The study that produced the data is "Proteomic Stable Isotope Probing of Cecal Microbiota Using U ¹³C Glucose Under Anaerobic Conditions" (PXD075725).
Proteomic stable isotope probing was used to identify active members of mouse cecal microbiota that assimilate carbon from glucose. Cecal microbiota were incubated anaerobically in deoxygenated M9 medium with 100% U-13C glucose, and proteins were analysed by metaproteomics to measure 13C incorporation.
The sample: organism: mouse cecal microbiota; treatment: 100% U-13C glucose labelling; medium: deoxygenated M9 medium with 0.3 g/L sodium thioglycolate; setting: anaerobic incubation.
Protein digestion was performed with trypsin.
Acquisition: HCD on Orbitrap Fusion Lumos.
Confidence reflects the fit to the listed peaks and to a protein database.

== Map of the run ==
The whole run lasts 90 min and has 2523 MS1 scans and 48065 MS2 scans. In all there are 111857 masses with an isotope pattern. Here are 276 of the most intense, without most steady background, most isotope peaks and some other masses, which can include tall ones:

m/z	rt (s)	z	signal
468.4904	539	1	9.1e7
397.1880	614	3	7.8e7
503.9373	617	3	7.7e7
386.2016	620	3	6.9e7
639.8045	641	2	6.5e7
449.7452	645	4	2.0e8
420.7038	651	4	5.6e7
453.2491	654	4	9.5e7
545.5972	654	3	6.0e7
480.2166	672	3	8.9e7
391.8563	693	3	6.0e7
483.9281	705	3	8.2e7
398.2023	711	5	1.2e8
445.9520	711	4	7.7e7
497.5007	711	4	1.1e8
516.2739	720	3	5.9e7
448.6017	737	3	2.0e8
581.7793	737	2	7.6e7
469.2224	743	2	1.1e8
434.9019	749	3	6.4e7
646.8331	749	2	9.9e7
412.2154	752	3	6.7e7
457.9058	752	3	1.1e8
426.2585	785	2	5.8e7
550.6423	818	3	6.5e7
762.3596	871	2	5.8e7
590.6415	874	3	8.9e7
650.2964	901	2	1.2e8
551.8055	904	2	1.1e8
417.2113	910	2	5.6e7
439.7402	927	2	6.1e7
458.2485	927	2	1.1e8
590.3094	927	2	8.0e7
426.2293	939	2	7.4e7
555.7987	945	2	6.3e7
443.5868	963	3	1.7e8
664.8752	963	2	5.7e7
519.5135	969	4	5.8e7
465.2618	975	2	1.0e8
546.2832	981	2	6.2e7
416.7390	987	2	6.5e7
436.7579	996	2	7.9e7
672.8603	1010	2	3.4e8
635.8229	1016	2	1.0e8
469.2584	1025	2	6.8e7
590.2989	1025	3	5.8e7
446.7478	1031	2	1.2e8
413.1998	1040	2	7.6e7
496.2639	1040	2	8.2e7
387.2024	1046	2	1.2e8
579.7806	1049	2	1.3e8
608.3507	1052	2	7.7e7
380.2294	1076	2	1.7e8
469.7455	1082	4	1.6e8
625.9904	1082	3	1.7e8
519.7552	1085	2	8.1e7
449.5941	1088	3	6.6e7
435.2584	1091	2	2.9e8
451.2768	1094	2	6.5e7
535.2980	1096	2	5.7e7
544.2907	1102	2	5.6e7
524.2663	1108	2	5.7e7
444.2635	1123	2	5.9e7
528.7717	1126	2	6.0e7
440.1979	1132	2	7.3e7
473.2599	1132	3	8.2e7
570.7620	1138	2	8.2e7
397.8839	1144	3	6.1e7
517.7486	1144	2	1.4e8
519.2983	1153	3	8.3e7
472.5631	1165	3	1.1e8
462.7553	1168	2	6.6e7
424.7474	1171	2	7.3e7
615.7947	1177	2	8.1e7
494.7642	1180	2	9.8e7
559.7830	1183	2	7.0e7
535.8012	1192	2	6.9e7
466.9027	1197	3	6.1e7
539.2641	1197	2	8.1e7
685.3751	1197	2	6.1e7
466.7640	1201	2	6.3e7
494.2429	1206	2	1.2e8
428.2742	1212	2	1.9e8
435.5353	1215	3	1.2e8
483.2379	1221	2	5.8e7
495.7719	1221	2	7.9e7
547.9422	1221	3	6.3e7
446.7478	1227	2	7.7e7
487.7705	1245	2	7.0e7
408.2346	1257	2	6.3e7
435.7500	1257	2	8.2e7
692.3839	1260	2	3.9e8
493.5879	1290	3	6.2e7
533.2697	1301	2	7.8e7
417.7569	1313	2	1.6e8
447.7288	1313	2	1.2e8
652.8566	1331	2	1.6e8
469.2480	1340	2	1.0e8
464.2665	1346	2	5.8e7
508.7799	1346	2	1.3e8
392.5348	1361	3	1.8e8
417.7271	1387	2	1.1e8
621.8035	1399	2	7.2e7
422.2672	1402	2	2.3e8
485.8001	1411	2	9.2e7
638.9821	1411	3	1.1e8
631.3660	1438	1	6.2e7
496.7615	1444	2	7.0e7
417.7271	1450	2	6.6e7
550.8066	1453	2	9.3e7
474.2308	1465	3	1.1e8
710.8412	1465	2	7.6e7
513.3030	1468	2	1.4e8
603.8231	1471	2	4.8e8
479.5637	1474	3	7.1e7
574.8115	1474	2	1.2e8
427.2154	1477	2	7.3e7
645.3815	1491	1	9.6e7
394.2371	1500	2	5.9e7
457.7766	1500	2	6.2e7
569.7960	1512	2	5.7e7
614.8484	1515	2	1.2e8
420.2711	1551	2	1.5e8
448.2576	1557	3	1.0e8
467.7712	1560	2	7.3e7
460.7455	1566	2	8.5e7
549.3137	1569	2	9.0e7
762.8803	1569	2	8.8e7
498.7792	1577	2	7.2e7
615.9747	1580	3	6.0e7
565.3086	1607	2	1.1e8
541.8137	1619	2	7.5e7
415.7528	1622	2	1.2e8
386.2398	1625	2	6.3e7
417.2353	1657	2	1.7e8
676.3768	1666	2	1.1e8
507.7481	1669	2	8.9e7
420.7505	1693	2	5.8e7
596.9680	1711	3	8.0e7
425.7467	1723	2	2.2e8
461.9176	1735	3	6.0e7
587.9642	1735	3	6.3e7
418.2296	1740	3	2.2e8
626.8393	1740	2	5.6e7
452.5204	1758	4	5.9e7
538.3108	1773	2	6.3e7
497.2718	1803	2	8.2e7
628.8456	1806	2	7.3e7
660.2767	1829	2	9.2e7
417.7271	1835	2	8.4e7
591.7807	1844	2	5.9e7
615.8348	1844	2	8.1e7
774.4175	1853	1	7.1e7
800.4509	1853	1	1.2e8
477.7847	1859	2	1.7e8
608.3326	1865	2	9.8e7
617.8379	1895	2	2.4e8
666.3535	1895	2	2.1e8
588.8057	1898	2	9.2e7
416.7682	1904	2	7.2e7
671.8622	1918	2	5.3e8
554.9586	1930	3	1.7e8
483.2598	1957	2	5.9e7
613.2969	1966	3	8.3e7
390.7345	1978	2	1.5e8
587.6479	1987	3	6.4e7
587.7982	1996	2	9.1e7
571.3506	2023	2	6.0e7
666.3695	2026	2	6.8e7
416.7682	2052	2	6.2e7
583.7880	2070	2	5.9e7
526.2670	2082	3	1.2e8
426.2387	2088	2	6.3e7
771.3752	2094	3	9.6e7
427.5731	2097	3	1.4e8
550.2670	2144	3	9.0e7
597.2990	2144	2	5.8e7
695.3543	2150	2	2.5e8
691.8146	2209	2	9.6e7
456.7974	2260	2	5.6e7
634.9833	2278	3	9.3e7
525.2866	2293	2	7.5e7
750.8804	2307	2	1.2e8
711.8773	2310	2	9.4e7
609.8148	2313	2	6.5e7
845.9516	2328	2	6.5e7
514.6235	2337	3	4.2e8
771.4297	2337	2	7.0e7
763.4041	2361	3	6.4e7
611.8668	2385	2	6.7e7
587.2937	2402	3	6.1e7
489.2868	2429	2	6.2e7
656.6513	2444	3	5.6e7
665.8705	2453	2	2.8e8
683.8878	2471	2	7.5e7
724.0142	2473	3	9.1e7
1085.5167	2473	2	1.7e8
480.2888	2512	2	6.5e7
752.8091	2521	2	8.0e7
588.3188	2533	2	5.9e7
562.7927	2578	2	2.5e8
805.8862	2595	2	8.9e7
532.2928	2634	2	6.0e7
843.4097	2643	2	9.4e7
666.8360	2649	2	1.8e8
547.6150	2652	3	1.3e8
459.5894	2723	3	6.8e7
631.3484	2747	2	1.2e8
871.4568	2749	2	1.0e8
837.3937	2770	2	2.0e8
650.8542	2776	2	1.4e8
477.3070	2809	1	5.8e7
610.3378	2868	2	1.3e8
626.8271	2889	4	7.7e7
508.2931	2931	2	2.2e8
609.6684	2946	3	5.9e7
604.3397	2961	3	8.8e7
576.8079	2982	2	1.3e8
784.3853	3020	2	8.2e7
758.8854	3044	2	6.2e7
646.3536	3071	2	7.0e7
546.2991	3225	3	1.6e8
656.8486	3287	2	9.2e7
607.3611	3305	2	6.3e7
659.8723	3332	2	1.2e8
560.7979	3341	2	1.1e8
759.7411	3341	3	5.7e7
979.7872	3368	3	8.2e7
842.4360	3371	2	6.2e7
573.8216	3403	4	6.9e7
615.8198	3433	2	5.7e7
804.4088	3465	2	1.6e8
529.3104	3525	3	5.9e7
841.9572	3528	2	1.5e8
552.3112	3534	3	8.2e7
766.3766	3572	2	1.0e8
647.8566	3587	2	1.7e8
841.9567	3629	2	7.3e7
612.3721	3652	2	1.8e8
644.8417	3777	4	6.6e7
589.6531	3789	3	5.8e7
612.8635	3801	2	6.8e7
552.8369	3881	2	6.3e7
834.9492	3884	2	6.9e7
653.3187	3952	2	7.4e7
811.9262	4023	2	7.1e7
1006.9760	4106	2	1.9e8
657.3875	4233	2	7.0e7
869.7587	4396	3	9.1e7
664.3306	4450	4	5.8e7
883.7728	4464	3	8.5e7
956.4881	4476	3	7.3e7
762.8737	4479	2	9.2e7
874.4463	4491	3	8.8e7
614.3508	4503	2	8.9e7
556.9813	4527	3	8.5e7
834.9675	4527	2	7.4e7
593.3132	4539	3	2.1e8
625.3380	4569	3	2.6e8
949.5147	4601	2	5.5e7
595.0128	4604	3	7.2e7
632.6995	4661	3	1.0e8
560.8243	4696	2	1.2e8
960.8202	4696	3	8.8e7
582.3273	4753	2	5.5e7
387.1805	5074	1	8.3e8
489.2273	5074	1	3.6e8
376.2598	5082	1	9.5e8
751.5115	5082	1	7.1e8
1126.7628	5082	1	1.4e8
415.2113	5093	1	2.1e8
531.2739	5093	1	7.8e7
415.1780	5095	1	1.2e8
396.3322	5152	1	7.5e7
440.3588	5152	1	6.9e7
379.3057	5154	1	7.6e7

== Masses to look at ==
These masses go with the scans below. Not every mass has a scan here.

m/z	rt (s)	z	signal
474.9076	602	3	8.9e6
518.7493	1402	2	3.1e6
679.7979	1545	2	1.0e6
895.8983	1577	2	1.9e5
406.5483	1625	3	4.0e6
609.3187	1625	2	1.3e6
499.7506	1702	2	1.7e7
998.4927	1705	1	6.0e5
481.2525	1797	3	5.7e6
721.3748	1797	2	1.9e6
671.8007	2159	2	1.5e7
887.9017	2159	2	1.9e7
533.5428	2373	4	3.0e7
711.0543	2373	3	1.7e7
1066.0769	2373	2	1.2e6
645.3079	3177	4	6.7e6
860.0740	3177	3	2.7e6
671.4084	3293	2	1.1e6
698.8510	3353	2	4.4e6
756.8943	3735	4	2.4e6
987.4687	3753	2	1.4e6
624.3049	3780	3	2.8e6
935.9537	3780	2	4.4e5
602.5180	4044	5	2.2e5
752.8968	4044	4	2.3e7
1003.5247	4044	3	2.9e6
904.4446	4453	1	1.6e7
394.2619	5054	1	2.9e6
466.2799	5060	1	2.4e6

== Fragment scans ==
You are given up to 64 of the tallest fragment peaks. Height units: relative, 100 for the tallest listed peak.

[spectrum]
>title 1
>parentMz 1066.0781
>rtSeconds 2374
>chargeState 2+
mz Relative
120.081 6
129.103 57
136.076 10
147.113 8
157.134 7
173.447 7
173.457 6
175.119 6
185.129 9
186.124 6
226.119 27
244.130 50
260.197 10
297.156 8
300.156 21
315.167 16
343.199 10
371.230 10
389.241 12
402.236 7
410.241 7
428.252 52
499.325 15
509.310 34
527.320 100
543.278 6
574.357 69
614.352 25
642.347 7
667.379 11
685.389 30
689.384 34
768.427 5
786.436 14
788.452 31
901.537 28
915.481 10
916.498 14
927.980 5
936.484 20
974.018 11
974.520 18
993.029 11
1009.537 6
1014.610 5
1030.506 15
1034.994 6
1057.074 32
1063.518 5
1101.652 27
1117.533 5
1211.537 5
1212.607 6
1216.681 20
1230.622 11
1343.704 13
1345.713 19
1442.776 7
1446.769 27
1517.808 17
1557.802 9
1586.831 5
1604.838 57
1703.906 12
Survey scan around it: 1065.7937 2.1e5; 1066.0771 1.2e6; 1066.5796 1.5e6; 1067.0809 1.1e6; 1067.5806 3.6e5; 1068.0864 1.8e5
Proposed sequence: LADKVSATEDSIIVDGKEIK [near certain]
Fragment matches: [(147.113, "y1"), (260.197, "y2"), (389.241, "y3"), (574.357, "y5"), (689.384, "y6"), (788.452, "y7"), (901.537, "y8"), (1101.652, "y10"), (1216.681, "y11"), (1345.713, "y12"), (1446.769, "y13"), (1517.808, "y14"), (1604.838, "y15"), (1703.906, "y16"), (916.498, "y17²⁺"), (974.018, "y18²⁺"), (1009.537, "y19²⁺"), (185.129, "b2"), (300.156, "b3"), (428.252, "b4"), (527.320, "b5"), (614.352, "b6"), (685.389, "b7"), (786.436, "b8"), (915.481, "b9"), (1030.506, "b10"), (1117.533, "b11"), (1230.622, "b12"), (1343.704, "b13"), (1442.776, "b14"), (1557.802, "b15"), (936.484, "b18²⁺"), (993.029, "b19²⁺"), (129.103, "y1-H2O"), (371.230, "y3-H2O"), (499.325, "y4-H2O"), (1586.831, "y15-H2O"), (410.241, "b4-H2O"), (509.310, "b5-H2O"), (667.379, "b7-H2O"), (768.427, "b8-H2O"), (1212.607, "b12-H2O"), (927.980, "b18-NH3²⁺"), (157.134, "a2"), (1057.074, "precursor-H2O²⁺"), (186.124, "GK internal"), (244.130, "DK internal"), (315.167, "ADK internal"), (343.199, "DKV internal"), (974.520, "y18²⁺ isotope")]

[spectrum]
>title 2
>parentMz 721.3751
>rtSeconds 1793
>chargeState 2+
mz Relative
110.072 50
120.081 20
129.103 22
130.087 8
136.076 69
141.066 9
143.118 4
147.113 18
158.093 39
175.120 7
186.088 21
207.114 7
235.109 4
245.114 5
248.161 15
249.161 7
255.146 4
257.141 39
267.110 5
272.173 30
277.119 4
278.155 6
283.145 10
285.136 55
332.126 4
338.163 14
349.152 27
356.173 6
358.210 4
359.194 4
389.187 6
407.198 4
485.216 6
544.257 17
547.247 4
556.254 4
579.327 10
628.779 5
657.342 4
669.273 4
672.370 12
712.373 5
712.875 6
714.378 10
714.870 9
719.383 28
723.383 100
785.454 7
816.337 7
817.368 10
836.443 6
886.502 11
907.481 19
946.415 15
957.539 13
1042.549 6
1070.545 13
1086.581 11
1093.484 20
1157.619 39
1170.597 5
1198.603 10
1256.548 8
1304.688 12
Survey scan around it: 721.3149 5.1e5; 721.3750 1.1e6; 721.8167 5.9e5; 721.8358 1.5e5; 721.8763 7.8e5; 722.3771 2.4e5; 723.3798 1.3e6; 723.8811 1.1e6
Proposed sequence: HFAEATIGTIEPR [near certain]
Fragment matches: [(175.120, "y1"), (272.173, "y2"), (672.370, "y6"), (785.454, "y7"), (886.502, "y8"), (957.539, "y9"), (1086.581, "y10"), (1157.619, "y11"), (1304.688, "y12"), (285.136, "b2"), (356.173, "b3"), (485.216, "b4"), (556.254, "b5"), (158.093, "y1-NH3"), (255.146, "y2-NH3"), (338.163, "b3-H2O"), (257.141, "a2"), (712.373, "precursor-H2O²⁺"), (110.072, "immonium H"), (120.081, "immonium F"), (712.875, "precursor-H2O²⁺ isotope")]
Another precursor seems to contribute: NAYFEC(+57.02)IHEMK (2+, m/z 721.32): y1 147.113, b2 186.088, y2 278.155, b3 349.152, y3 407.198, y4 544.257, y5 657.342, y6 817.368, y7 946.415, y8 1093.484, y9 1256.548

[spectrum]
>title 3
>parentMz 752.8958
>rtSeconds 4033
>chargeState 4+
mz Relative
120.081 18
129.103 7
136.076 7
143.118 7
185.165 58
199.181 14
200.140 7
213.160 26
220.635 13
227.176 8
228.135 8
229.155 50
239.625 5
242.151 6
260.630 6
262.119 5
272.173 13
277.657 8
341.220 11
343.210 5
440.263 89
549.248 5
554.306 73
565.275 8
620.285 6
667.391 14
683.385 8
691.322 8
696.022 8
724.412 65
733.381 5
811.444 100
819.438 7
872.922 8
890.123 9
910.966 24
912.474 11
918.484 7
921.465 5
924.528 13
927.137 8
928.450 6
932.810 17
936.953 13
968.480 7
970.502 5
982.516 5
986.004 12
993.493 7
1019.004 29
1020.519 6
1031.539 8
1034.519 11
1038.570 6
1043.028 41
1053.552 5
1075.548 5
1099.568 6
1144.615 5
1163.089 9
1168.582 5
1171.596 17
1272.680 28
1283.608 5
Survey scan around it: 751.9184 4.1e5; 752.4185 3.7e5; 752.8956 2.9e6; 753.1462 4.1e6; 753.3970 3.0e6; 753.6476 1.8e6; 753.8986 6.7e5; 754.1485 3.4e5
Proposed sequence: VLQGERPMAADDKLLGEFNLSGINPAPR [near certain]
Fragment matches: [(272.173, "y2"), (343.210, "y3"), (440.263, "y4"), (220.635, "y4²⁺"), (554.306, "y5"), (277.657, "y5²⁺"), (667.391, "y6"), (724.412, "y7"), (811.444, "y8"), (924.528, "y9"), (1038.570, "y10"), (890.123, "y25³⁺"), (932.810, "y26³⁺"), (970.502, "y27³⁺"), (213.160, "b2"), (341.220, "b3"), (683.385, "b6"), (982.516, "b9"), (1053.552, "b10"), (1168.582, "b11"), (1283.608, "b12"), (819.438, "b15²⁺"), (912.474, "b17²⁺"), (986.004, "b18²⁺"), (1043.028, "b19²⁺"), (1099.568, "b20²⁺"), (733.381, "b20³⁺"), (1171.596, "b22²⁺"), (1034.519, "b19-NH3²⁺"), (1163.089, "b22-NH3²⁺"), (185.165, "a2"), (199.181, "LL-CO internal"), (200.140, "NL-CO internal"), (227.176, "LL internal"), (228.135, "NL internal"), (242.151, "LQ internal"), (262.119, "FN internal"), (120.081, "immonium F")]

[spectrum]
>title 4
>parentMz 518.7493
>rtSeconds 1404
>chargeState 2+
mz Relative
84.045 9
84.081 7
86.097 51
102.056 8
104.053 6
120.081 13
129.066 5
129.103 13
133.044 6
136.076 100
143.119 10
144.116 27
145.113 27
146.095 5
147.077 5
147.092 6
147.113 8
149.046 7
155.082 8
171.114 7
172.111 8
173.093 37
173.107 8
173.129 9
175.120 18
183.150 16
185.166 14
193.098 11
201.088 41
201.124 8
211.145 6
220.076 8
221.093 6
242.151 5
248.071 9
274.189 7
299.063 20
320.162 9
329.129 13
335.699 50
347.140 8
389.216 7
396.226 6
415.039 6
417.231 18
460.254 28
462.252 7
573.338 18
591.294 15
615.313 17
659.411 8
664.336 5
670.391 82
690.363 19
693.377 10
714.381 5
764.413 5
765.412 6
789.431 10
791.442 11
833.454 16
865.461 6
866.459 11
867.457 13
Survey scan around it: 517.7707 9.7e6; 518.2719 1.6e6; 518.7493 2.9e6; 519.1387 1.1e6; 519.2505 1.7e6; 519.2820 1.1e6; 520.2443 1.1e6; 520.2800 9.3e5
Proposed sequence: C(+57.02)SVVEVMGR [very likely]
Fragment matches: [(175.120, "y1"), (462.252, "y4"), (591.294, "y5"), (690.363, "y6"), (789.431, "y7"), (248.071, "b2"), (347.140, "b3"), (329.129, "b3-H2O"), (133.044, "a1"), (220.076, "a2"), (84.045, "immonium E-H2O"), (102.056, "immonium E"), (104.053, "immonium M")]

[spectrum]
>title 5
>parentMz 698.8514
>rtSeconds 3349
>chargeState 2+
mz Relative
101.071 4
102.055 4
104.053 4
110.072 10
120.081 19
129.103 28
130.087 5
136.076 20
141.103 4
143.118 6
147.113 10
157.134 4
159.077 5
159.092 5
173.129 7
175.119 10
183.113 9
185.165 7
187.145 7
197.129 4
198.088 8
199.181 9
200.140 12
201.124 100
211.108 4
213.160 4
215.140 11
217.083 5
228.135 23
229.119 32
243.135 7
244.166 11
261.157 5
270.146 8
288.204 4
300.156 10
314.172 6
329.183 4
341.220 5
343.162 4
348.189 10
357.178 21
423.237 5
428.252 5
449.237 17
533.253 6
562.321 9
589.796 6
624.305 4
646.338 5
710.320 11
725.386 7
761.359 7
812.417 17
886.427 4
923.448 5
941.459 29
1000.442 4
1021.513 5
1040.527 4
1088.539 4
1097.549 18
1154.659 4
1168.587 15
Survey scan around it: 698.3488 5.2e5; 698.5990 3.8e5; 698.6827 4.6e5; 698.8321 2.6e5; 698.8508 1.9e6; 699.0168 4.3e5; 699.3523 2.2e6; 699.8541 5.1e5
Proposed sequence: DIAGVESYLTSNK [near certain]
Fragment matches: [(147.113, "y1"), (261.157, "y2"), (348.189, "y3"), (449.237, "y4"), (562.321, "y5"), (725.386, "y6"), (812.417, "y7"), (941.459, "y8"), (1040.527, "y9"), (1097.549, "y10"), (1168.587, "y11"), (229.119, "b2"), (300.156, "b3"), (357.178, "b4"), (129.103, "y1-H2O"), (130.087, "y1-NH3"), (923.448, "y8-H2O"), (211.108, "b2-H2O"), (201.124, "a2"), (329.183, "a4"), (187.145, "LT-CO internal"), (197.129, "LT-H2O internal"), (215.140, "LT internal"), (217.083, "ES internal"), (228.135, "AGV internal"), (341.220, "IAGV internal"), (102.055, "immonium E"), (136.076, "immonium Y")]

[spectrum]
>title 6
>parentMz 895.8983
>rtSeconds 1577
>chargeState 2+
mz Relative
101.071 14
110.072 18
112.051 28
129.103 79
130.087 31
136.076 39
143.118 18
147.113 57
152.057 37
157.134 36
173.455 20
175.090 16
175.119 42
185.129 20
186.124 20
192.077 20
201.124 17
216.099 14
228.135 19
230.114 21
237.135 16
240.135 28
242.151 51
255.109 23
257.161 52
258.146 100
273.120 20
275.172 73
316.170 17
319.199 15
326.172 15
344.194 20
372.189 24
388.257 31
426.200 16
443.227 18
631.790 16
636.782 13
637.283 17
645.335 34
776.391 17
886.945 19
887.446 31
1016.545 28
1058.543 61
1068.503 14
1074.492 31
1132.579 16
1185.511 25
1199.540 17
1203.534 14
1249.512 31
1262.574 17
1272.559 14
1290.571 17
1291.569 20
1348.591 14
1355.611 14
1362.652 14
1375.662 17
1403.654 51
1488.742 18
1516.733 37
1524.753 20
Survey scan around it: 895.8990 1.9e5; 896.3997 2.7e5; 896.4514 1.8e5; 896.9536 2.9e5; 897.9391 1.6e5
Proposed sequence: GTNVAVGAENM(+15.99)YYED(+14.02)K [long shot] / GTNVAVGAE(+14.02)NM(+15.99)YYEDK [long shot]
Localization is not certain.
Fragment matches (first sequence): [(147.113, "y1"), (1249.512, "y10"), (273.120, "b3"), (372.189, "b4"), (443.227, "b5"), (129.103, "y1-H2O"), (130.087, "y1-NH3"), (258.146, "y2-H2O"), (1185.511, "y10-CH4SO"), (1355.611, "y12-CH4SO"), (255.109, "b3-H2O"), (426.200, "b5-NH3"), (344.194, "a4"), (228.135, "AVG internal"), (136.076, "immonium Y")]

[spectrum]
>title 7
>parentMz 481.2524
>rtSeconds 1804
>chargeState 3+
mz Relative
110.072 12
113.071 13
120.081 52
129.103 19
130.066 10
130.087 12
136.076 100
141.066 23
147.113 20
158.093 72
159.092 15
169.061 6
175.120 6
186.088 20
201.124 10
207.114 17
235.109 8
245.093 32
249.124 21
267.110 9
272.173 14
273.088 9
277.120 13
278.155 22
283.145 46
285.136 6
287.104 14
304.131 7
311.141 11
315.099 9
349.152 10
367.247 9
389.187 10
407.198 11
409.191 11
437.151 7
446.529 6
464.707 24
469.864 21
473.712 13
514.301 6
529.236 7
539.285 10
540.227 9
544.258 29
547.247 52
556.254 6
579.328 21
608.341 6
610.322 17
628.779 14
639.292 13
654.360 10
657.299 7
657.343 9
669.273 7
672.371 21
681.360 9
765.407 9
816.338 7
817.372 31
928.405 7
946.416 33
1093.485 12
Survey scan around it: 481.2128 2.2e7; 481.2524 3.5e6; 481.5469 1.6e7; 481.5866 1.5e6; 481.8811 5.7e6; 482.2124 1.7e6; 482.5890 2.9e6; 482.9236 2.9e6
Same neutral mass as scan 2, at another charge and at about the same time. The peaks in common include scan 2's b2, b5, y1, y2 and y6.
Proposed sequence: HFAEATIGTIEPR [near certain]
Fragment matches: [(175.120, "y1"), (272.173, "y2"), (514.301, "y4"), (672.371, "y6"), (285.136, "b2"), (556.254, "b5"), (657.299, "b6"), (158.093, "y1-NH3"), (654.360, "y6-H2O"), (639.292, "b6-H2O"), (110.072, "immonium H"), (120.081, "immonium F")]
Another precursor seems to contribute: NAYFEC(+57.02)IHEMK (3+, m/z 481.21): y1 147.113, b2 186.088, y2 278.155, b3 349.152, y3 407.198, y4 544.258, y5 657.343, y6 817.372, y7 946.416, y8 1093.485

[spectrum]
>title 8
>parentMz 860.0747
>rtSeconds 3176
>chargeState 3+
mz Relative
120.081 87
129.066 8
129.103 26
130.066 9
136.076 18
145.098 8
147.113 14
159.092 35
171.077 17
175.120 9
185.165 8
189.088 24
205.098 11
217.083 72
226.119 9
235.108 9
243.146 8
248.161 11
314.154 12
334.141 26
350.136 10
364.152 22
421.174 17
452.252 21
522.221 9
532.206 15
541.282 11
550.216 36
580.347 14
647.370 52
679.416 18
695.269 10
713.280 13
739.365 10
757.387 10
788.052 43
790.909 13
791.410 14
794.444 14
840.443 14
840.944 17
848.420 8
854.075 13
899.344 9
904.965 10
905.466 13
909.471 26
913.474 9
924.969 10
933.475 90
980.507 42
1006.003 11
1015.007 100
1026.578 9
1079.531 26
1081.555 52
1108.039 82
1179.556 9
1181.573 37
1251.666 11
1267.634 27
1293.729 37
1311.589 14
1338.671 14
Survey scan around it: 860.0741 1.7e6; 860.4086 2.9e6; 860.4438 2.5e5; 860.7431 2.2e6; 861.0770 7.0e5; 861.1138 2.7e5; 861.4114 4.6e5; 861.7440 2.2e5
Proposed sequence: TDFGEYGEVNKAWTADDVKGFTK [near certain]
Fragment matches: [(147.113, "y1"), (248.161, "y2"), (452.252, "y4"), (580.347, "y5"), (679.416, "y6"), (794.444, "y7"), (909.471, "y8"), (980.507, "y9"), (1081.555, "y10"), (541.282, "y10²⁺"), (1267.634, "y11"), (1338.671, "y12"), (790.909, "y14²⁺"), (840.443, "y15²⁺"), (904.965, "y16²⁺"), (933.475, "y17²⁺"), (1015.007, "y18²⁺"), (1079.531, "y19²⁺"), (1108.039, "y20²⁺"), (1181.573, "y21²⁺"), (788.052, "y21³⁺"), (217.083, "b2"), (364.152, "b3"), (421.174, "b4"), (550.216, "b5"), (713.280, "b6"), (899.344, "b8"), (1311.589, "b12"), (129.103, "y1-H2O"), (924.969, "y17-NH3²⁺"), (1006.003, "y18-H2O²⁺"), (532.206, "b5-H2O"), (695.269, "b6-H2O"), (189.088, "a2"), (522.221, "a5"), (854.075, "precursor-H2O³⁺"), (205.098, "FG internal"), (243.146, "NK internal"), (334.141, "FGE internal"), (350.136, "GEY internal"), (120.081, "immonium F"), (136.076, "immonium Y"), (159.092, "immonium W"), (791.410, "y14²⁺ isotope"), (840.944, "y15²⁺ isotope"), (905.466, "y16²⁺ isotope")]

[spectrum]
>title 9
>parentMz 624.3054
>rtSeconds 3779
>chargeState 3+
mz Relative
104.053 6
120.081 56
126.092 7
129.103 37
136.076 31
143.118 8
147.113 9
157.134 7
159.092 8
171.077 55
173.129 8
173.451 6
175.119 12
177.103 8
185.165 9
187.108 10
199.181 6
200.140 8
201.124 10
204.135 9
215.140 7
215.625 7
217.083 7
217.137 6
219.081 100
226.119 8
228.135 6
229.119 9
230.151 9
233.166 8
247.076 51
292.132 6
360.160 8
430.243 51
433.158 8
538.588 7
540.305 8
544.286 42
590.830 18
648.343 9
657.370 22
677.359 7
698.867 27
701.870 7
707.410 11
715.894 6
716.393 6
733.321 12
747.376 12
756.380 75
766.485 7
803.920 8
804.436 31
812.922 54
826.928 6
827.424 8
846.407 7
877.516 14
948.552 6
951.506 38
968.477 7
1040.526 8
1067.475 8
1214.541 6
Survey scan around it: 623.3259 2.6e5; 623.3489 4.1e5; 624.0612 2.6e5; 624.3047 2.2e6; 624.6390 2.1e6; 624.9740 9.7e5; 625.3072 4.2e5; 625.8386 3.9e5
Proposed sequence: DM(+15.99)IDAETKFFINPTGR [near certain]
Fragment matches: [(175.119, "y1"), (430.243, "y4"), (215.625, "y4²⁺"), (544.286, "y5"), (657.370, "y6"), (804.436, "y7"), (951.506, "y8"), (540.305, "y9²⁺"), (590.830, "y10²⁺"), (1067.475, "b9"), (1214.541, "b10"), (104.053, "immonium M"), (120.081, "immonium F")]

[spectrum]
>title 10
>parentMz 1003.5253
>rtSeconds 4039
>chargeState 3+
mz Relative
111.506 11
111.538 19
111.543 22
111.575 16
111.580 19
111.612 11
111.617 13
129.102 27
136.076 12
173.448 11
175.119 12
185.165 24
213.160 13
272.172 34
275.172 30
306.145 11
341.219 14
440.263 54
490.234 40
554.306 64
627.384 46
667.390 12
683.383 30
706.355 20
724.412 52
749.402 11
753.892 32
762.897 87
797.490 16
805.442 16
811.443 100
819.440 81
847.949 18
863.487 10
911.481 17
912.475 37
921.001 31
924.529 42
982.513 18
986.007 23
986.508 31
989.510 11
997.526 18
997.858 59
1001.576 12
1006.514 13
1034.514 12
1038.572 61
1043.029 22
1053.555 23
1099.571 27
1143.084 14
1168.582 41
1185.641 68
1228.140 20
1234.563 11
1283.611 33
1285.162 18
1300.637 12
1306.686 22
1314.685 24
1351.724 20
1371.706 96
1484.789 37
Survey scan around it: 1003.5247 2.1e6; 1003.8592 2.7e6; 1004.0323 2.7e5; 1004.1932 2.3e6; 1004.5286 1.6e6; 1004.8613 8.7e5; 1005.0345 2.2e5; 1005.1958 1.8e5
Same neutral mass as scan 3, in a different charge state and at about the same time. Shared peaks include that scan's y2, y4, y5, y6, y7, y8, y9 and y10.
Proposed sequence: VLQGERPMAADDKLLGEFNLSGINPAPR [near certain]
Fragment matches: [(175.119, "y1"), (272.172, "y2"), (440.263, "y4"), (554.306, "y5"), (667.390, "y6"), (724.412, "y7"), (811.443, "y8"), (924.529, "y9"), (1038.572, "y10"), (1185.641, "y11"), (1314.685, "y12"), (1371.706, "y13"), (1484.789, "y14"), (863.487, "y16²⁺"), (921.001, "y17²⁺"), (213.160, "b2"), (341.219, "b3"), (683.383, "b6"), (911.481, "b8"), (982.513, "b9"), (1053.555, "b10"), (1168.582, "b11"), (1283.611, "b12"), (706.355, "b13²⁺"), (762.897, "b14²⁺"), (819.440, "b15²⁺"), (847.949, "b16²⁺"), (912.475, "b17²⁺"), (986.007, "b18²⁺"), (1043.029, "b19²⁺"), (1099.571, "b20²⁺"), (1143.084, "b21²⁺"), (1228.140, "b23²⁺"), (1285.162, "b24²⁺"), (753.892, "b14-H2O²⁺"), (1034.514, "b19-NH3²⁺"), (185.165, "a2"), (997.526, "precursor-H2O³⁺"), (997.858, "precursor-NH3³⁺"), (986.508, "b18²⁺ isotope")]

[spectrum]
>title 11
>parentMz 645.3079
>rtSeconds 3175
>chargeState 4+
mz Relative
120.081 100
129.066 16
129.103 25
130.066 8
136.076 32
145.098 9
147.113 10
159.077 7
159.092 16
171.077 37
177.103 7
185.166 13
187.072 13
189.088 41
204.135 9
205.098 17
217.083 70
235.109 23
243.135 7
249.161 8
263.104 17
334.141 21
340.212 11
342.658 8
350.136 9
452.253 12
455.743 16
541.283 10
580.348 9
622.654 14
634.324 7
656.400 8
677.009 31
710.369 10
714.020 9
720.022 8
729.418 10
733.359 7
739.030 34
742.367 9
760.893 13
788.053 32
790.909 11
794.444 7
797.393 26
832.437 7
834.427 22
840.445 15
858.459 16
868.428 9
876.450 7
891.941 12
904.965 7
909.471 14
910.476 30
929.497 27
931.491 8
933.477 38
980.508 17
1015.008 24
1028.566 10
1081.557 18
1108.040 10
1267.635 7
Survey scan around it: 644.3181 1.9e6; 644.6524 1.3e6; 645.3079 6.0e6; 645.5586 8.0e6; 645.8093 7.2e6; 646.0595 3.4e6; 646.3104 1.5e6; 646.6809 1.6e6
The same neutral mass as scan 8, at another charge and at about the same time. The peaks in common include scan 8's y11, y14²⁺, y15²⁺, y16²⁺, y17²⁺, y18²⁺, y20²⁺ and y21³⁺.
Proposed sequence: TDFGEYGEVNKAWTADDVKGFTK [near certain]
Fragment matches: [(147.113, "y1"), (452.253, "y4"), (580.348, "y5"), (340.212, "y6²⁺"), (794.444, "y7"), (909.471, "y8"), (980.508, "y9"), (1081.557, "y10"), (541.283, "y10²⁺"), (1267.635, "y11"), (634.324, "y11²⁺"), (790.909, "y14²⁺"), (840.445, "y15²⁺"), (904.965, "y16²⁺"), (933.477, "y17²⁺"), (622.654, "y17³⁺"), (1015.008, "y18²⁺"), (677.009, "y18³⁺"), (720.022, "y19³⁺"), (1108.040, "y20²⁺"), (739.030, "y20³⁺"), (788.053, "y21³⁺"), (217.083, "b2"), (129.103, "y1-H2O"), (189.088, "a2"), (159.077, "GE-CO internal"), (177.103, "FG-CO internal"), (187.072, "GE internal"), (205.098, "FG internal"), (235.109, "DF-CO internal"), (263.104, "DF internal"), (334.141, "FGE internal"), (350.136, "GEY internal"), (120.081, "immonium F"), (136.076, "immonium Y"), (159.092, "immonium W")]

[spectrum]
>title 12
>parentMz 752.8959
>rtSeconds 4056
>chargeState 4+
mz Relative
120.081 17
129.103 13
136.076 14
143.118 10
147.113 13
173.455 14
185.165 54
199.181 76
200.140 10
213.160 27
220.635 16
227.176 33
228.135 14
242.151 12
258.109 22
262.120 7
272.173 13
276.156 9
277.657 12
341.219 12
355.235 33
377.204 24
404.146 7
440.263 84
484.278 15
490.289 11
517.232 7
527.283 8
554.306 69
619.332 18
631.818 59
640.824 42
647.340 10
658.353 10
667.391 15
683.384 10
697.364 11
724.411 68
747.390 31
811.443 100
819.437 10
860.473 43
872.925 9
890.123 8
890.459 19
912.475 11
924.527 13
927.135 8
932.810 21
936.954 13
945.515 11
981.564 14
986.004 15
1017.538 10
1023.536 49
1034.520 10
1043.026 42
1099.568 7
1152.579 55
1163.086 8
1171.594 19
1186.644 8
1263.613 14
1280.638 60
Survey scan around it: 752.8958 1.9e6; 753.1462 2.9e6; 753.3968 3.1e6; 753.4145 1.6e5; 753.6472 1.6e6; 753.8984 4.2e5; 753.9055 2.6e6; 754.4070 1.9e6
The same precursor as scan 3 and at about the same time. Recurring here: scan 3's y5, y5²⁺, y6, y7, y8, y9, y25³⁺ and y26³⁺.
Proposed sequence: VLQGERPMAADDKLLGEFNLSGINPAPR [near certain]
Fragment matches: [(272.173, "y2"), (440.263, "y4"), (220.635, "y4²⁺"), (554.306, "y5"), (277.657, "y5²⁺"), (667.391, "y6"), (724.411, "y7"), (811.443, "y8"), (924.527, "y9"), (890.123, "y25³⁺"), (932.810, "y26³⁺"), (213.160, "b2"), (341.219, "b3"), (527.283, "b5"), (683.384, "b6"), (819.437, "b15²⁺"), (912.475, "b17²⁺"), (986.004, "b18²⁺"), (1043.026, "b19²⁺"), (1099.568, "b20²⁺"), (1171.594, "b22²⁺"), (1034.520, "b19-NH3²⁺"), (1163.086, "b22-NH3²⁺"), (185.165, "a2"), (199.181, "LL-CO internal"), (200.140, "NL-CO internal"), (227.176, "LL internal"), (228.135, "NL internal"), (242.151, "LQ internal"), (258.109, "AAD internal"), (262.120, "FN internal"), (120.081, "immonium F"), (890.459, "y25³⁺ isotope")]

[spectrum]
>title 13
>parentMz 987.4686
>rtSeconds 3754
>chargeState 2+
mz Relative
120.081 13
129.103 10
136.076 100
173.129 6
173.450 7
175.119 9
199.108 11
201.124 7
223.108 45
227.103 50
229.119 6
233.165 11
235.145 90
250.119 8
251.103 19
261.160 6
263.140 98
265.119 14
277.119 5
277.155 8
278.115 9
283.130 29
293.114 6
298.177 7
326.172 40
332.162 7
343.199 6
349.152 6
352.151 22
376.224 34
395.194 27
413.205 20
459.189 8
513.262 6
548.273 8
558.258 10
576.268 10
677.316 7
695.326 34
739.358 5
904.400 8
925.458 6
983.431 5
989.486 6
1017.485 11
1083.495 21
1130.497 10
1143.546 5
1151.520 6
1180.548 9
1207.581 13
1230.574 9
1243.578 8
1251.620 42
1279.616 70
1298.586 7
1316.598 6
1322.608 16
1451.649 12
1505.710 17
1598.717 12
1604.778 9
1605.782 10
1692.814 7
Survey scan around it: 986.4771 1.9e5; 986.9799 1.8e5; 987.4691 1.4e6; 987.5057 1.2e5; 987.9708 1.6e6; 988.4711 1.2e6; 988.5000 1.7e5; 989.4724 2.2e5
Proposed sequence: VYLFEDC(+57.02)RPVPEVSYT [near certain]
Fragment matches: [(283.130, "y2"), (695.326, "y6"), (1207.581, "y10"), (1322.608, "y11"), (1451.649, "y12"), (1598.717, "y13"), (263.140, "b2"), (376.224, "b3"), (1083.495, "b8"), (1180.548, "b9"), (1279.616, "b10"), (1505.710, "b12"), (1604.778, "b13"), (265.119, "y2-H2O"), (352.151, "y3-H2O"), (677.316, "y6-H2O"), (235.145, "a2"), (1251.620, "a10"), (199.108, "PE-CO internal"), (201.124, "EV-CO internal"), (223.108, "SY-CO internal"), (227.103, "PE internal"), (229.119, "EV internal"), (233.165, "LF-CO internal"), (251.103, "SY internal"), (261.160, "LF internal"), (277.119, "FE internal"), (277.155, "YL internal"), (326.172, "VPE internal"), (413.205, "PEVS internal"), (513.262, "C(+57.02)RPV internal"), (576.268, "PEVSY internal"), (120.081, "immonium F"), (136.076, "immonium Y"), (1605.782, "b13 isotope")]

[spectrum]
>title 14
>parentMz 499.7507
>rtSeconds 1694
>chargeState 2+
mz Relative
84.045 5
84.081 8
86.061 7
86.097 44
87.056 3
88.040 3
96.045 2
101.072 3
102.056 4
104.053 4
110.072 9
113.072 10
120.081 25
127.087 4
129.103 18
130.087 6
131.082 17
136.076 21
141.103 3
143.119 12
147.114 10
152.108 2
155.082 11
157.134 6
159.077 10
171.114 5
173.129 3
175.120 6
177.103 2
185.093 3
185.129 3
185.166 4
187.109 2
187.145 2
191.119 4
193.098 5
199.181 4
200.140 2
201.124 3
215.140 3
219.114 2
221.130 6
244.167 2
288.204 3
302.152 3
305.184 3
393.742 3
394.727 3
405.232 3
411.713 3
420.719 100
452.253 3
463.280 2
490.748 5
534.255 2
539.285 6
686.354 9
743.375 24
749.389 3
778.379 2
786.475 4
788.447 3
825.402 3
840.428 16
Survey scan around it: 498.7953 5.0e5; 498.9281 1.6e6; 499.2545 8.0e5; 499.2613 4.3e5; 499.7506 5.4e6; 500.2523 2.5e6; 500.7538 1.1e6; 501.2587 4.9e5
Proposed sequence: GTPGFSFGTK [near certain]
Fragment matches: [(147.114, "y1"), (305.184, "y3"), (452.253, "y4"), (539.285, "y5"), (686.354, "y6"), (743.375, "y7"), (840.428, "y8"), (420.719, "y8²⁺"), (159.077, "b2"), (129.103, "y1-H2O"), (130.087, "y1-NH3"), (411.713, "y8-H2O²⁺"), (131.082, "a2"), (490.748, "precursor-H2O²⁺"), (127.087, "PG-CO internal"), (155.082, "PG internal"), (302.152, "PGF internal"), (84.081, "immonium K-NH3"), (120.081, "immonium F")]

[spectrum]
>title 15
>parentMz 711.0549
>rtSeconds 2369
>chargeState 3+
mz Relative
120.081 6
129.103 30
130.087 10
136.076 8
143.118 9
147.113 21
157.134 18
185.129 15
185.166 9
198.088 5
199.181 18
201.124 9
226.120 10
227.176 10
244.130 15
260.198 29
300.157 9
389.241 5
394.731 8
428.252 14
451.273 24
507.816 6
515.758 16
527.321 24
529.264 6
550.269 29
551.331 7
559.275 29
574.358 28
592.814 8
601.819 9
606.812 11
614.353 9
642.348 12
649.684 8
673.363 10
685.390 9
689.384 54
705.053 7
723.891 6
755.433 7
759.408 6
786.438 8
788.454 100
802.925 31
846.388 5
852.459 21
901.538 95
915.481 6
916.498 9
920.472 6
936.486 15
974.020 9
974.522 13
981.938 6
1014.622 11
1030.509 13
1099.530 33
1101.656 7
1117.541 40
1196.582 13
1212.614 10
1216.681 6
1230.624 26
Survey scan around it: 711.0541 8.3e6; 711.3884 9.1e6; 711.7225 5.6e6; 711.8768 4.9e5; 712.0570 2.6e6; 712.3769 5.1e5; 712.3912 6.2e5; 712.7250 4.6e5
Same neutral mass as scan 1, in a different charge state and at about the same time. Shared peaks include scan 1's y3, y5, y6, y7, y8, y10, y11 and y18²⁺.
Proposed sequence: LADKVSATEDSIIVDGKEIK [near certain]
Fragment matches: [(147.113, "y1"), (260.198, "y2"), (389.241, "y3"), (574.358, "y5"), (689.384, "y6"), (788.454, "y7"), (394.731, "y7²⁺"), (901.538, "y8"), (451.273, "y8²⁺"), (1014.622, "y9"), (507.816, "y9²⁺"), (1101.656, "y10"), (551.331, "y10²⁺"), (1216.681, "y11"), (673.363, "y12²⁺"), (723.891, "y13²⁺"), (759.408, "y14²⁺"), (802.925, "y15²⁺"), (852.459, "y16²⁺"), (974.020, "y18²⁺"), (649.684, "y18³⁺"), (185.129, "b2"), (300.157, "b3"), (428.252, "b4"), (527.321, "b5"), (614.353, "b6"), (685.390, "b7"), (786.438, "b8"), (915.481, "b9"), (1030.509, "b10"), (515.758, "b10²⁺"), (1117.541, "b11"), (559.275, "b11²⁺"), (1230.624, "b12"), (936.486, "b18²⁺"), (129.103, "y1-H2O"), (130.087, "y1-NH3"), (1099.530, "b11-H2O"), (550.269, "b11-H2O²⁺"), (1212.614, "b12-H2O"), (606.812, "b12-H2O²⁺"), (157.134, "a2"), (705.053, "precursor-H2O³⁺"), (199.181, "II-CO internal"), (201.124, "SI internal"), (227.176, "II internal"), (244.130, "DK internal"), (974.522, "y18²⁺ isotope")]

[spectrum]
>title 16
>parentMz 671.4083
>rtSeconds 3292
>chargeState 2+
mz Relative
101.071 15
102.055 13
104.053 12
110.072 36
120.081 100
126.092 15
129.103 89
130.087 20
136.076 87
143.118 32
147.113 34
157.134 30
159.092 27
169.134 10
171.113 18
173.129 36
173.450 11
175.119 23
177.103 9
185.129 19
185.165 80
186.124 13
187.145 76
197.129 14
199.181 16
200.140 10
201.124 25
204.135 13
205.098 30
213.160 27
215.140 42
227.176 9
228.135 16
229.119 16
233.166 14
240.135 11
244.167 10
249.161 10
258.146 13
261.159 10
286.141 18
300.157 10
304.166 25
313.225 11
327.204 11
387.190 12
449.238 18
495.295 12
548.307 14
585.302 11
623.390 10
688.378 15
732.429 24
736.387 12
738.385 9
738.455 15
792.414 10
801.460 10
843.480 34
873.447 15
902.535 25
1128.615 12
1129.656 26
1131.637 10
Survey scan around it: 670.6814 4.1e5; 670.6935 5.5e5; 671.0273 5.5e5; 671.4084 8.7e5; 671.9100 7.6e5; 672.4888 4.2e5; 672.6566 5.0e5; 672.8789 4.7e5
Proposed sequence: VLGGLGVAIISTNK [very likely]
Fragment matches: [(147.113, "y1"), (261.159, "y2"), (449.238, "y4"), (902.535, "y9"), (1129.656, "y12"), (213.160, "b2"), (327.204, "b4"), (129.103, "y1-H2O"), (130.087, "y1-NH3"), (185.165, "a2")]

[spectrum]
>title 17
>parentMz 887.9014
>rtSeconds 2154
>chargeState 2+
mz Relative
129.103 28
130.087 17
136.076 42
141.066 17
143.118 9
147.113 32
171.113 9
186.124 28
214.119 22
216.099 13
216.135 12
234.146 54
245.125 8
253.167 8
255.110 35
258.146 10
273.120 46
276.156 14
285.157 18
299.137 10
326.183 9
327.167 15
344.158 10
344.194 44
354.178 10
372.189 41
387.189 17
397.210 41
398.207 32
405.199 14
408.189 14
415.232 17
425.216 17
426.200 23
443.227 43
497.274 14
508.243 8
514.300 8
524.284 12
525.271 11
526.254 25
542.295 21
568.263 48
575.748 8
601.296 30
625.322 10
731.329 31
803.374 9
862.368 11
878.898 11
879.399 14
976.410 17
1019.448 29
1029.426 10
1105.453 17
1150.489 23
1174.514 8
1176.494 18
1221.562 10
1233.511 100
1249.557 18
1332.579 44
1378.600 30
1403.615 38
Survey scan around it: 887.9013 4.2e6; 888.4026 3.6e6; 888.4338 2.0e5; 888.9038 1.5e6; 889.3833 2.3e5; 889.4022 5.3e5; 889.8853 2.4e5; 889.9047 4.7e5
Proposed sequence: no reliable match

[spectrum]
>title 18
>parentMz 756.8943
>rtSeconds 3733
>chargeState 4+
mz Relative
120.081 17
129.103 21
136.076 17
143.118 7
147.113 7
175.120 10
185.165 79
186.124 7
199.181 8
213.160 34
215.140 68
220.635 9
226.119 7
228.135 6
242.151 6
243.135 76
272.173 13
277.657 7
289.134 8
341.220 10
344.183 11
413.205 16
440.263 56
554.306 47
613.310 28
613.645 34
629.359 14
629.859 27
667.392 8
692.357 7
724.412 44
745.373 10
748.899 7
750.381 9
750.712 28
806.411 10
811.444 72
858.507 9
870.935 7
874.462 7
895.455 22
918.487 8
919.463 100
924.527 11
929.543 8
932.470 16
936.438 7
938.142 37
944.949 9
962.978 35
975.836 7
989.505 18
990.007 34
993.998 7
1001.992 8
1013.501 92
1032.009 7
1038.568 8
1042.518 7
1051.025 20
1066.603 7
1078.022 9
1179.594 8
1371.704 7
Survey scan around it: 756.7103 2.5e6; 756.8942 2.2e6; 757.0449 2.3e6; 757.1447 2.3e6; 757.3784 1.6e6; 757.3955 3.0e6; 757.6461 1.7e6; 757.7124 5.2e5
Compared with scan 12, the neutral mass is about 15.99 Da heavier. Shared peaks include scan 12's y4, y4²⁺, y5, y5²⁺, y6, y7, y8 and y9. Moved by the same mass, divided by the ion's charge: scan 12's b18²⁺ to 993.998, b19²⁺ to 1051.025, b22²⁺ to 1179.594, y25³⁺ to 895.455, y26³⁺ to 938.142.
Proposed sequence: VLQGERPM(+15.99)AADDKLLGEFNLSGINPAPR [very likely]
Fragment matches: [(175.120, "y1"), (272.173, "y2"), (440.263, "y4"), (220.635, "y4²⁺"), (554.306, "y5"), (277.657, "y5²⁺"), (667.392, "y6"), (724.412, "y7"), (811.444, "y8"), (924.527, "y9"), (1038.568, "y10"), (1371.704, "y13"), (895.455, "y25³⁺"), (938.142, "y26³⁺"), (975.836, "y27³⁺"), (213.160, "b2"), (341.220, "b3"), (993.998, "b18²⁺"), (1051.025, "b19²⁺"), (1179.594, "b22²⁺"), (1042.518, "b19-NH3²⁺"), (185.165, "a2"), (228.135, "NL internal"), (242.151, "LQ internal"), (120.081, "immonium F")]

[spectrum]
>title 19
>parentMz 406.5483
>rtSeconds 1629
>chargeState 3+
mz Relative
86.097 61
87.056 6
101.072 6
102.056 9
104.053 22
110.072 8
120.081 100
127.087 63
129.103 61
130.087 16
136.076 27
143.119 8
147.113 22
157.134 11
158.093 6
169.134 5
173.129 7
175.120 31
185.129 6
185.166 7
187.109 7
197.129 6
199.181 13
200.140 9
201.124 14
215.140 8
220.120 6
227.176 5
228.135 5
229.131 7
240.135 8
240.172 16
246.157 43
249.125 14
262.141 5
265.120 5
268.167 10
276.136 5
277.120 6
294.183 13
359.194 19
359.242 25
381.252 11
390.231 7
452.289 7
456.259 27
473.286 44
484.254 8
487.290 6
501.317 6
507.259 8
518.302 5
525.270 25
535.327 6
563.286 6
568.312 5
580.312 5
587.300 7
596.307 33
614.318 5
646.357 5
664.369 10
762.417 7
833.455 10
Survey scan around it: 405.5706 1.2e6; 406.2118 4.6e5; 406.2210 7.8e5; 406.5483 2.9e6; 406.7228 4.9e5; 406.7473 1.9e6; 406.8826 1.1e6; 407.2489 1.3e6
Proposed sequence: EGLKDAMNIAR [near certain]
Fragment matches: [(175.120, "y1"), (246.157, "y2"), (359.242, "y3"), (473.286, "y4"), (614.318, "b6"), (158.093, "y1-NH3"), (229.131, "y2-NH3"), (456.259, "y4-NH3"), (587.300, "y5-NH3"), (525.270, "b5-H2O"), (596.307, "b6-H2O"), (102.056, "a1"), (86.097, "immonium L/I"), (87.056, "immonium N"), (104.053, "immonium M")]

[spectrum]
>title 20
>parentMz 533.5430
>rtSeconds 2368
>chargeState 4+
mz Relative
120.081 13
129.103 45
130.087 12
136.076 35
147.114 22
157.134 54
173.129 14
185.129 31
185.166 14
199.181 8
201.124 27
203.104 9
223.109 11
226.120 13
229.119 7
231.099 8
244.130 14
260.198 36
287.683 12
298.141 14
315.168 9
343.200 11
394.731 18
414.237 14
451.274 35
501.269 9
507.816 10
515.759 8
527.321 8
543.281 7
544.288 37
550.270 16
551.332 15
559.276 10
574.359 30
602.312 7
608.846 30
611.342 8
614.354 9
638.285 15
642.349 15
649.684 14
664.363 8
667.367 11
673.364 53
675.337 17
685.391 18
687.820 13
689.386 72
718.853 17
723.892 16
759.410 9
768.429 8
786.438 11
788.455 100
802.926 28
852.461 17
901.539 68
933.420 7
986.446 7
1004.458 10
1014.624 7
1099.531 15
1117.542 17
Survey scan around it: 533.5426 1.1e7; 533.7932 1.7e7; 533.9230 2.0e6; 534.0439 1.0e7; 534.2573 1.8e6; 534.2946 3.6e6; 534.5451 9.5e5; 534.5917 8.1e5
The same neutral mass as scan 15, at another charge and at about the same time. Shared peaks include that scan's y9²⁺, y10²⁺, y12²⁺, y13²⁺, y14²⁺, y15²⁺, y16²⁺ and y18³⁺.
Proposed sequence: LADKVSATEDSIIVDGKEIK [near certain]
Fragment matches: [(147.114, "y1"), (260.198, "y2"), (574.359, "y5"), (287.683, "y5²⁺"), (689.386, "y6"), (788.455, "y7"), (394.731, "y7²⁺"), (901.539, "y8"), (451.274, "y8²⁺"), (1014.624, "y9"), (507.816, "y9²⁺"), (551.332, "y10²⁺"), (608.846, "y11²⁺"), (673.364, "y12²⁺"), (723.892, "y13²⁺"), (759.410, "y14²⁺"), (802.926, "y15²⁺"), (852.461, "y16²⁺"), (611.342, "y17³⁺"), (649.684, "y18³⁺"), (185.129, "b2"), (527.321, "b5"), (614.354, "b6"), (685.391, "b7"), (343.200, "b7²⁺"), (786.438, "b8"), (515.759, "b10²⁺"), (1117.542, "b11"), (559.276, "b11²⁺"), (129.103, "y1-H2O"), (130.087, "y1-NH3"), (664.363, "y12-H2O²⁺"), (768.429, "b8-H2O"), (1099.531, "b11-H2O"), (550.270, "b11-H2O²⁺"), (157.134, "a2"), (173.129, "SI-CO internal"), (201.124, "SI internal"), (203.104, "TE-CO internal"), (231.099, "TE internal"), (244.130, "DK internal"), (315.168, "ADK internal"), (414.237, "ADKV internal")]

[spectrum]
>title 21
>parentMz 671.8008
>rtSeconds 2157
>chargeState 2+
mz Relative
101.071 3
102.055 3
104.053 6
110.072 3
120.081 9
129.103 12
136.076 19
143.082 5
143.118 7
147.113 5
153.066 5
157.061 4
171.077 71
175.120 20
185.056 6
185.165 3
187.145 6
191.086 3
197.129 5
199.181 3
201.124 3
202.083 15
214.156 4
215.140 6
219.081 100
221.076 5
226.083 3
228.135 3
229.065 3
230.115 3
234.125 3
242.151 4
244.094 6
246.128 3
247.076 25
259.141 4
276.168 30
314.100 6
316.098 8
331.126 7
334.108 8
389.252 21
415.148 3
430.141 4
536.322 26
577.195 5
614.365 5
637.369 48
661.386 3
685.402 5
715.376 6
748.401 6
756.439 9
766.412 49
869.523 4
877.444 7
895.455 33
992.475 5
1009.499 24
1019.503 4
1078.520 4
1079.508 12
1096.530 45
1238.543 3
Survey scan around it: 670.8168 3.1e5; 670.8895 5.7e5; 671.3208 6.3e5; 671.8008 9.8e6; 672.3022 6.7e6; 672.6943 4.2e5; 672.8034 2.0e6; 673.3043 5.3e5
Proposed sequence: DMSNEETFITR [near certain]
Fragment matches: [(175.120, "y1"), (276.168, "y2"), (389.252, "y3"), (536.322, "y4"), (637.369, "y5"), (766.412, "y6"), (895.455, "y7"), (1009.499, "y8"), (1096.530, "y9"), (247.076, "b2"), (334.108, "b3"), (577.195, "b5"), (259.141, "y2-NH3"), (748.401, "y6-H2O"), (877.444, "y7-H2O"), (992.475, "y8-NH3"), (1078.520, "y9-H2O"), (1079.508, "y9-NH3"), (229.065, "b2-H2O"), (316.098, "b3-H2O"), (430.141, "b4-H2O"), (219.081, "a2"), (187.145, "IT-CO internal"), (197.129, "IT-H2O internal"), (202.083, "SN internal"), (215.140, "IT internal"), (226.083, "NE-H2O internal"), (244.094, "NE internal"), (331.126, "SNE internal"), (102.055, "immonium E"), (104.053, "immonium M"), (120.081, "immonium F")]

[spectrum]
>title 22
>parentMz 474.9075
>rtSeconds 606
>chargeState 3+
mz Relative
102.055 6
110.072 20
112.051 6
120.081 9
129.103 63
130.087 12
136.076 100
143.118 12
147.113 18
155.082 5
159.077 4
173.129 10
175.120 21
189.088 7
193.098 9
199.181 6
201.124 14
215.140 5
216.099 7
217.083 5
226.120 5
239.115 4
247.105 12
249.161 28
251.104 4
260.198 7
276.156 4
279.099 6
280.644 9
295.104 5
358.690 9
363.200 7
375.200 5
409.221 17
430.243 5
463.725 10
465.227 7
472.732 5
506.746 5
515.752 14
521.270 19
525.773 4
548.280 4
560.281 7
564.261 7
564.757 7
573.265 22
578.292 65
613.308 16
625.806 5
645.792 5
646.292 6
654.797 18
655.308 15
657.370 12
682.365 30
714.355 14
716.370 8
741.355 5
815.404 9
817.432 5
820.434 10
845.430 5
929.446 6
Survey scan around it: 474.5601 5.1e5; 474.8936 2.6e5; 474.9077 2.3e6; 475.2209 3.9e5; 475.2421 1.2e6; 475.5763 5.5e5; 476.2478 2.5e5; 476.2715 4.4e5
Proposed sequence: IGRGPGSGYGGTSTR [very likely]
Fragment matches: [(175.120, "y1"), (363.200, "y3"), (521.270, "y5"), (578.292, "y6"), (741.355, "y7"), (682.365, "b8"), (845.430, "b9"), (560.281, "y6-H2O"), (280.644, "y6-H2O²⁺"), (143.118, "a2"), (817.432, "a9"), (216.099, "GGT internal"), (136.076, "immonium Y")]

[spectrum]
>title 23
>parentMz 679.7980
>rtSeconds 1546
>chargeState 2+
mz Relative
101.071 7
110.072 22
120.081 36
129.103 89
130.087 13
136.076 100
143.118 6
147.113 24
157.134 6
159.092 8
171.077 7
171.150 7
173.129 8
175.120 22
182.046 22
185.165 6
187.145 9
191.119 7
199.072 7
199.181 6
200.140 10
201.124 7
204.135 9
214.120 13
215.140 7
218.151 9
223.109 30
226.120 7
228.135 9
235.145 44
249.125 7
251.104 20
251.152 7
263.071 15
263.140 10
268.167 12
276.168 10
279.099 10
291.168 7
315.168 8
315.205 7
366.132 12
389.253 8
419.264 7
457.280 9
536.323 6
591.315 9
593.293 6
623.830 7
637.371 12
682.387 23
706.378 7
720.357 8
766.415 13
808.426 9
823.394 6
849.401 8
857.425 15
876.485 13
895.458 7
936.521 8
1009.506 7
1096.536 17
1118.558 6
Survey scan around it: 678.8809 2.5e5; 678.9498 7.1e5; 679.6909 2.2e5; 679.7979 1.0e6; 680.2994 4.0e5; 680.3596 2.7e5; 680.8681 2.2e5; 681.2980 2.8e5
Compared with scan 21, the neutral mass is about 15.99 Da heavier. Recurring here: that scan's y2, y3, y4, y5, y6, y7, y8 and y9. Shifted by that mass: scan 21's b2 to 263.071.
Proposed sequence: DM(+15.99)SNEETFITR [near certain]
Fragment matches: [(175.120, "y1"), (276.168, "y2"), (389.253, "y3"), (536.323, "y4"), (637.371, "y5"), (766.415, "y6"), (895.458, "y7"), (1009.506, "y8"), (1096.536, "y9"), (263.071, "b2"), (199.072, "b2-CH4SO"), (120.081, "immonium F")]

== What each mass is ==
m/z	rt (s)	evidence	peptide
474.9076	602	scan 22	IGRGPGSGYGGTSTR
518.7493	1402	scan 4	C(+57.02)SVVEVMGR
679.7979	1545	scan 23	DM(+15.99)SNEETFITR
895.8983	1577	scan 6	GTNVAVGAENM(+15.99)YYED(+14.02)K (only a guess)
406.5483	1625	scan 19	EGLKDAMNIAR
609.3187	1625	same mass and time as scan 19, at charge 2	EGLKDAMNIAR
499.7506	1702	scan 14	GTPGFSFGTK
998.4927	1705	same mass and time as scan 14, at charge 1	GTPGFSFGTK
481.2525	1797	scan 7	HFAEATIGTIEPR
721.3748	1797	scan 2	HFAEATIGTIEPR
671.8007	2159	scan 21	DMSNEETFITR
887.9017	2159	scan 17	unknown
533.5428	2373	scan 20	LADKVSATEDSIIVDGKEIK
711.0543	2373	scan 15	LADKVSATEDSIIVDGKEIK
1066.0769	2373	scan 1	LADKVSATEDSIIVDGKEIK
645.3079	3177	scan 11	TDFGEYGEVNKAWTADDVKGFTK
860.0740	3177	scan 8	TDFGEYGEVNKAWTADDVKGFTK
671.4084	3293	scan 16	VLGGLGVAIISTNK
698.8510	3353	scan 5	DIAGVESYLTSNK
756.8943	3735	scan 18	VLQGERPM(+15.99)AADDKLLGEFNLSGINPAPR
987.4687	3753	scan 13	VYLFEDC(+57.02)RPVPEVSYT
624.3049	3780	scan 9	DM(+15.99)IDAETKFFINPTGR
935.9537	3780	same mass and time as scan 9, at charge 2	DM(+15.99)IDAETKFFINPTGR
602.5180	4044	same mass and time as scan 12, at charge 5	VLQGERPMAADDKLLGEFNLSGINPAPR
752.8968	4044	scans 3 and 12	VLQGERPMAADDKLLGEFNLSGINPAPR
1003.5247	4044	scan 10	VLQGERPMAADDKLLGEFNLSGINPAPR
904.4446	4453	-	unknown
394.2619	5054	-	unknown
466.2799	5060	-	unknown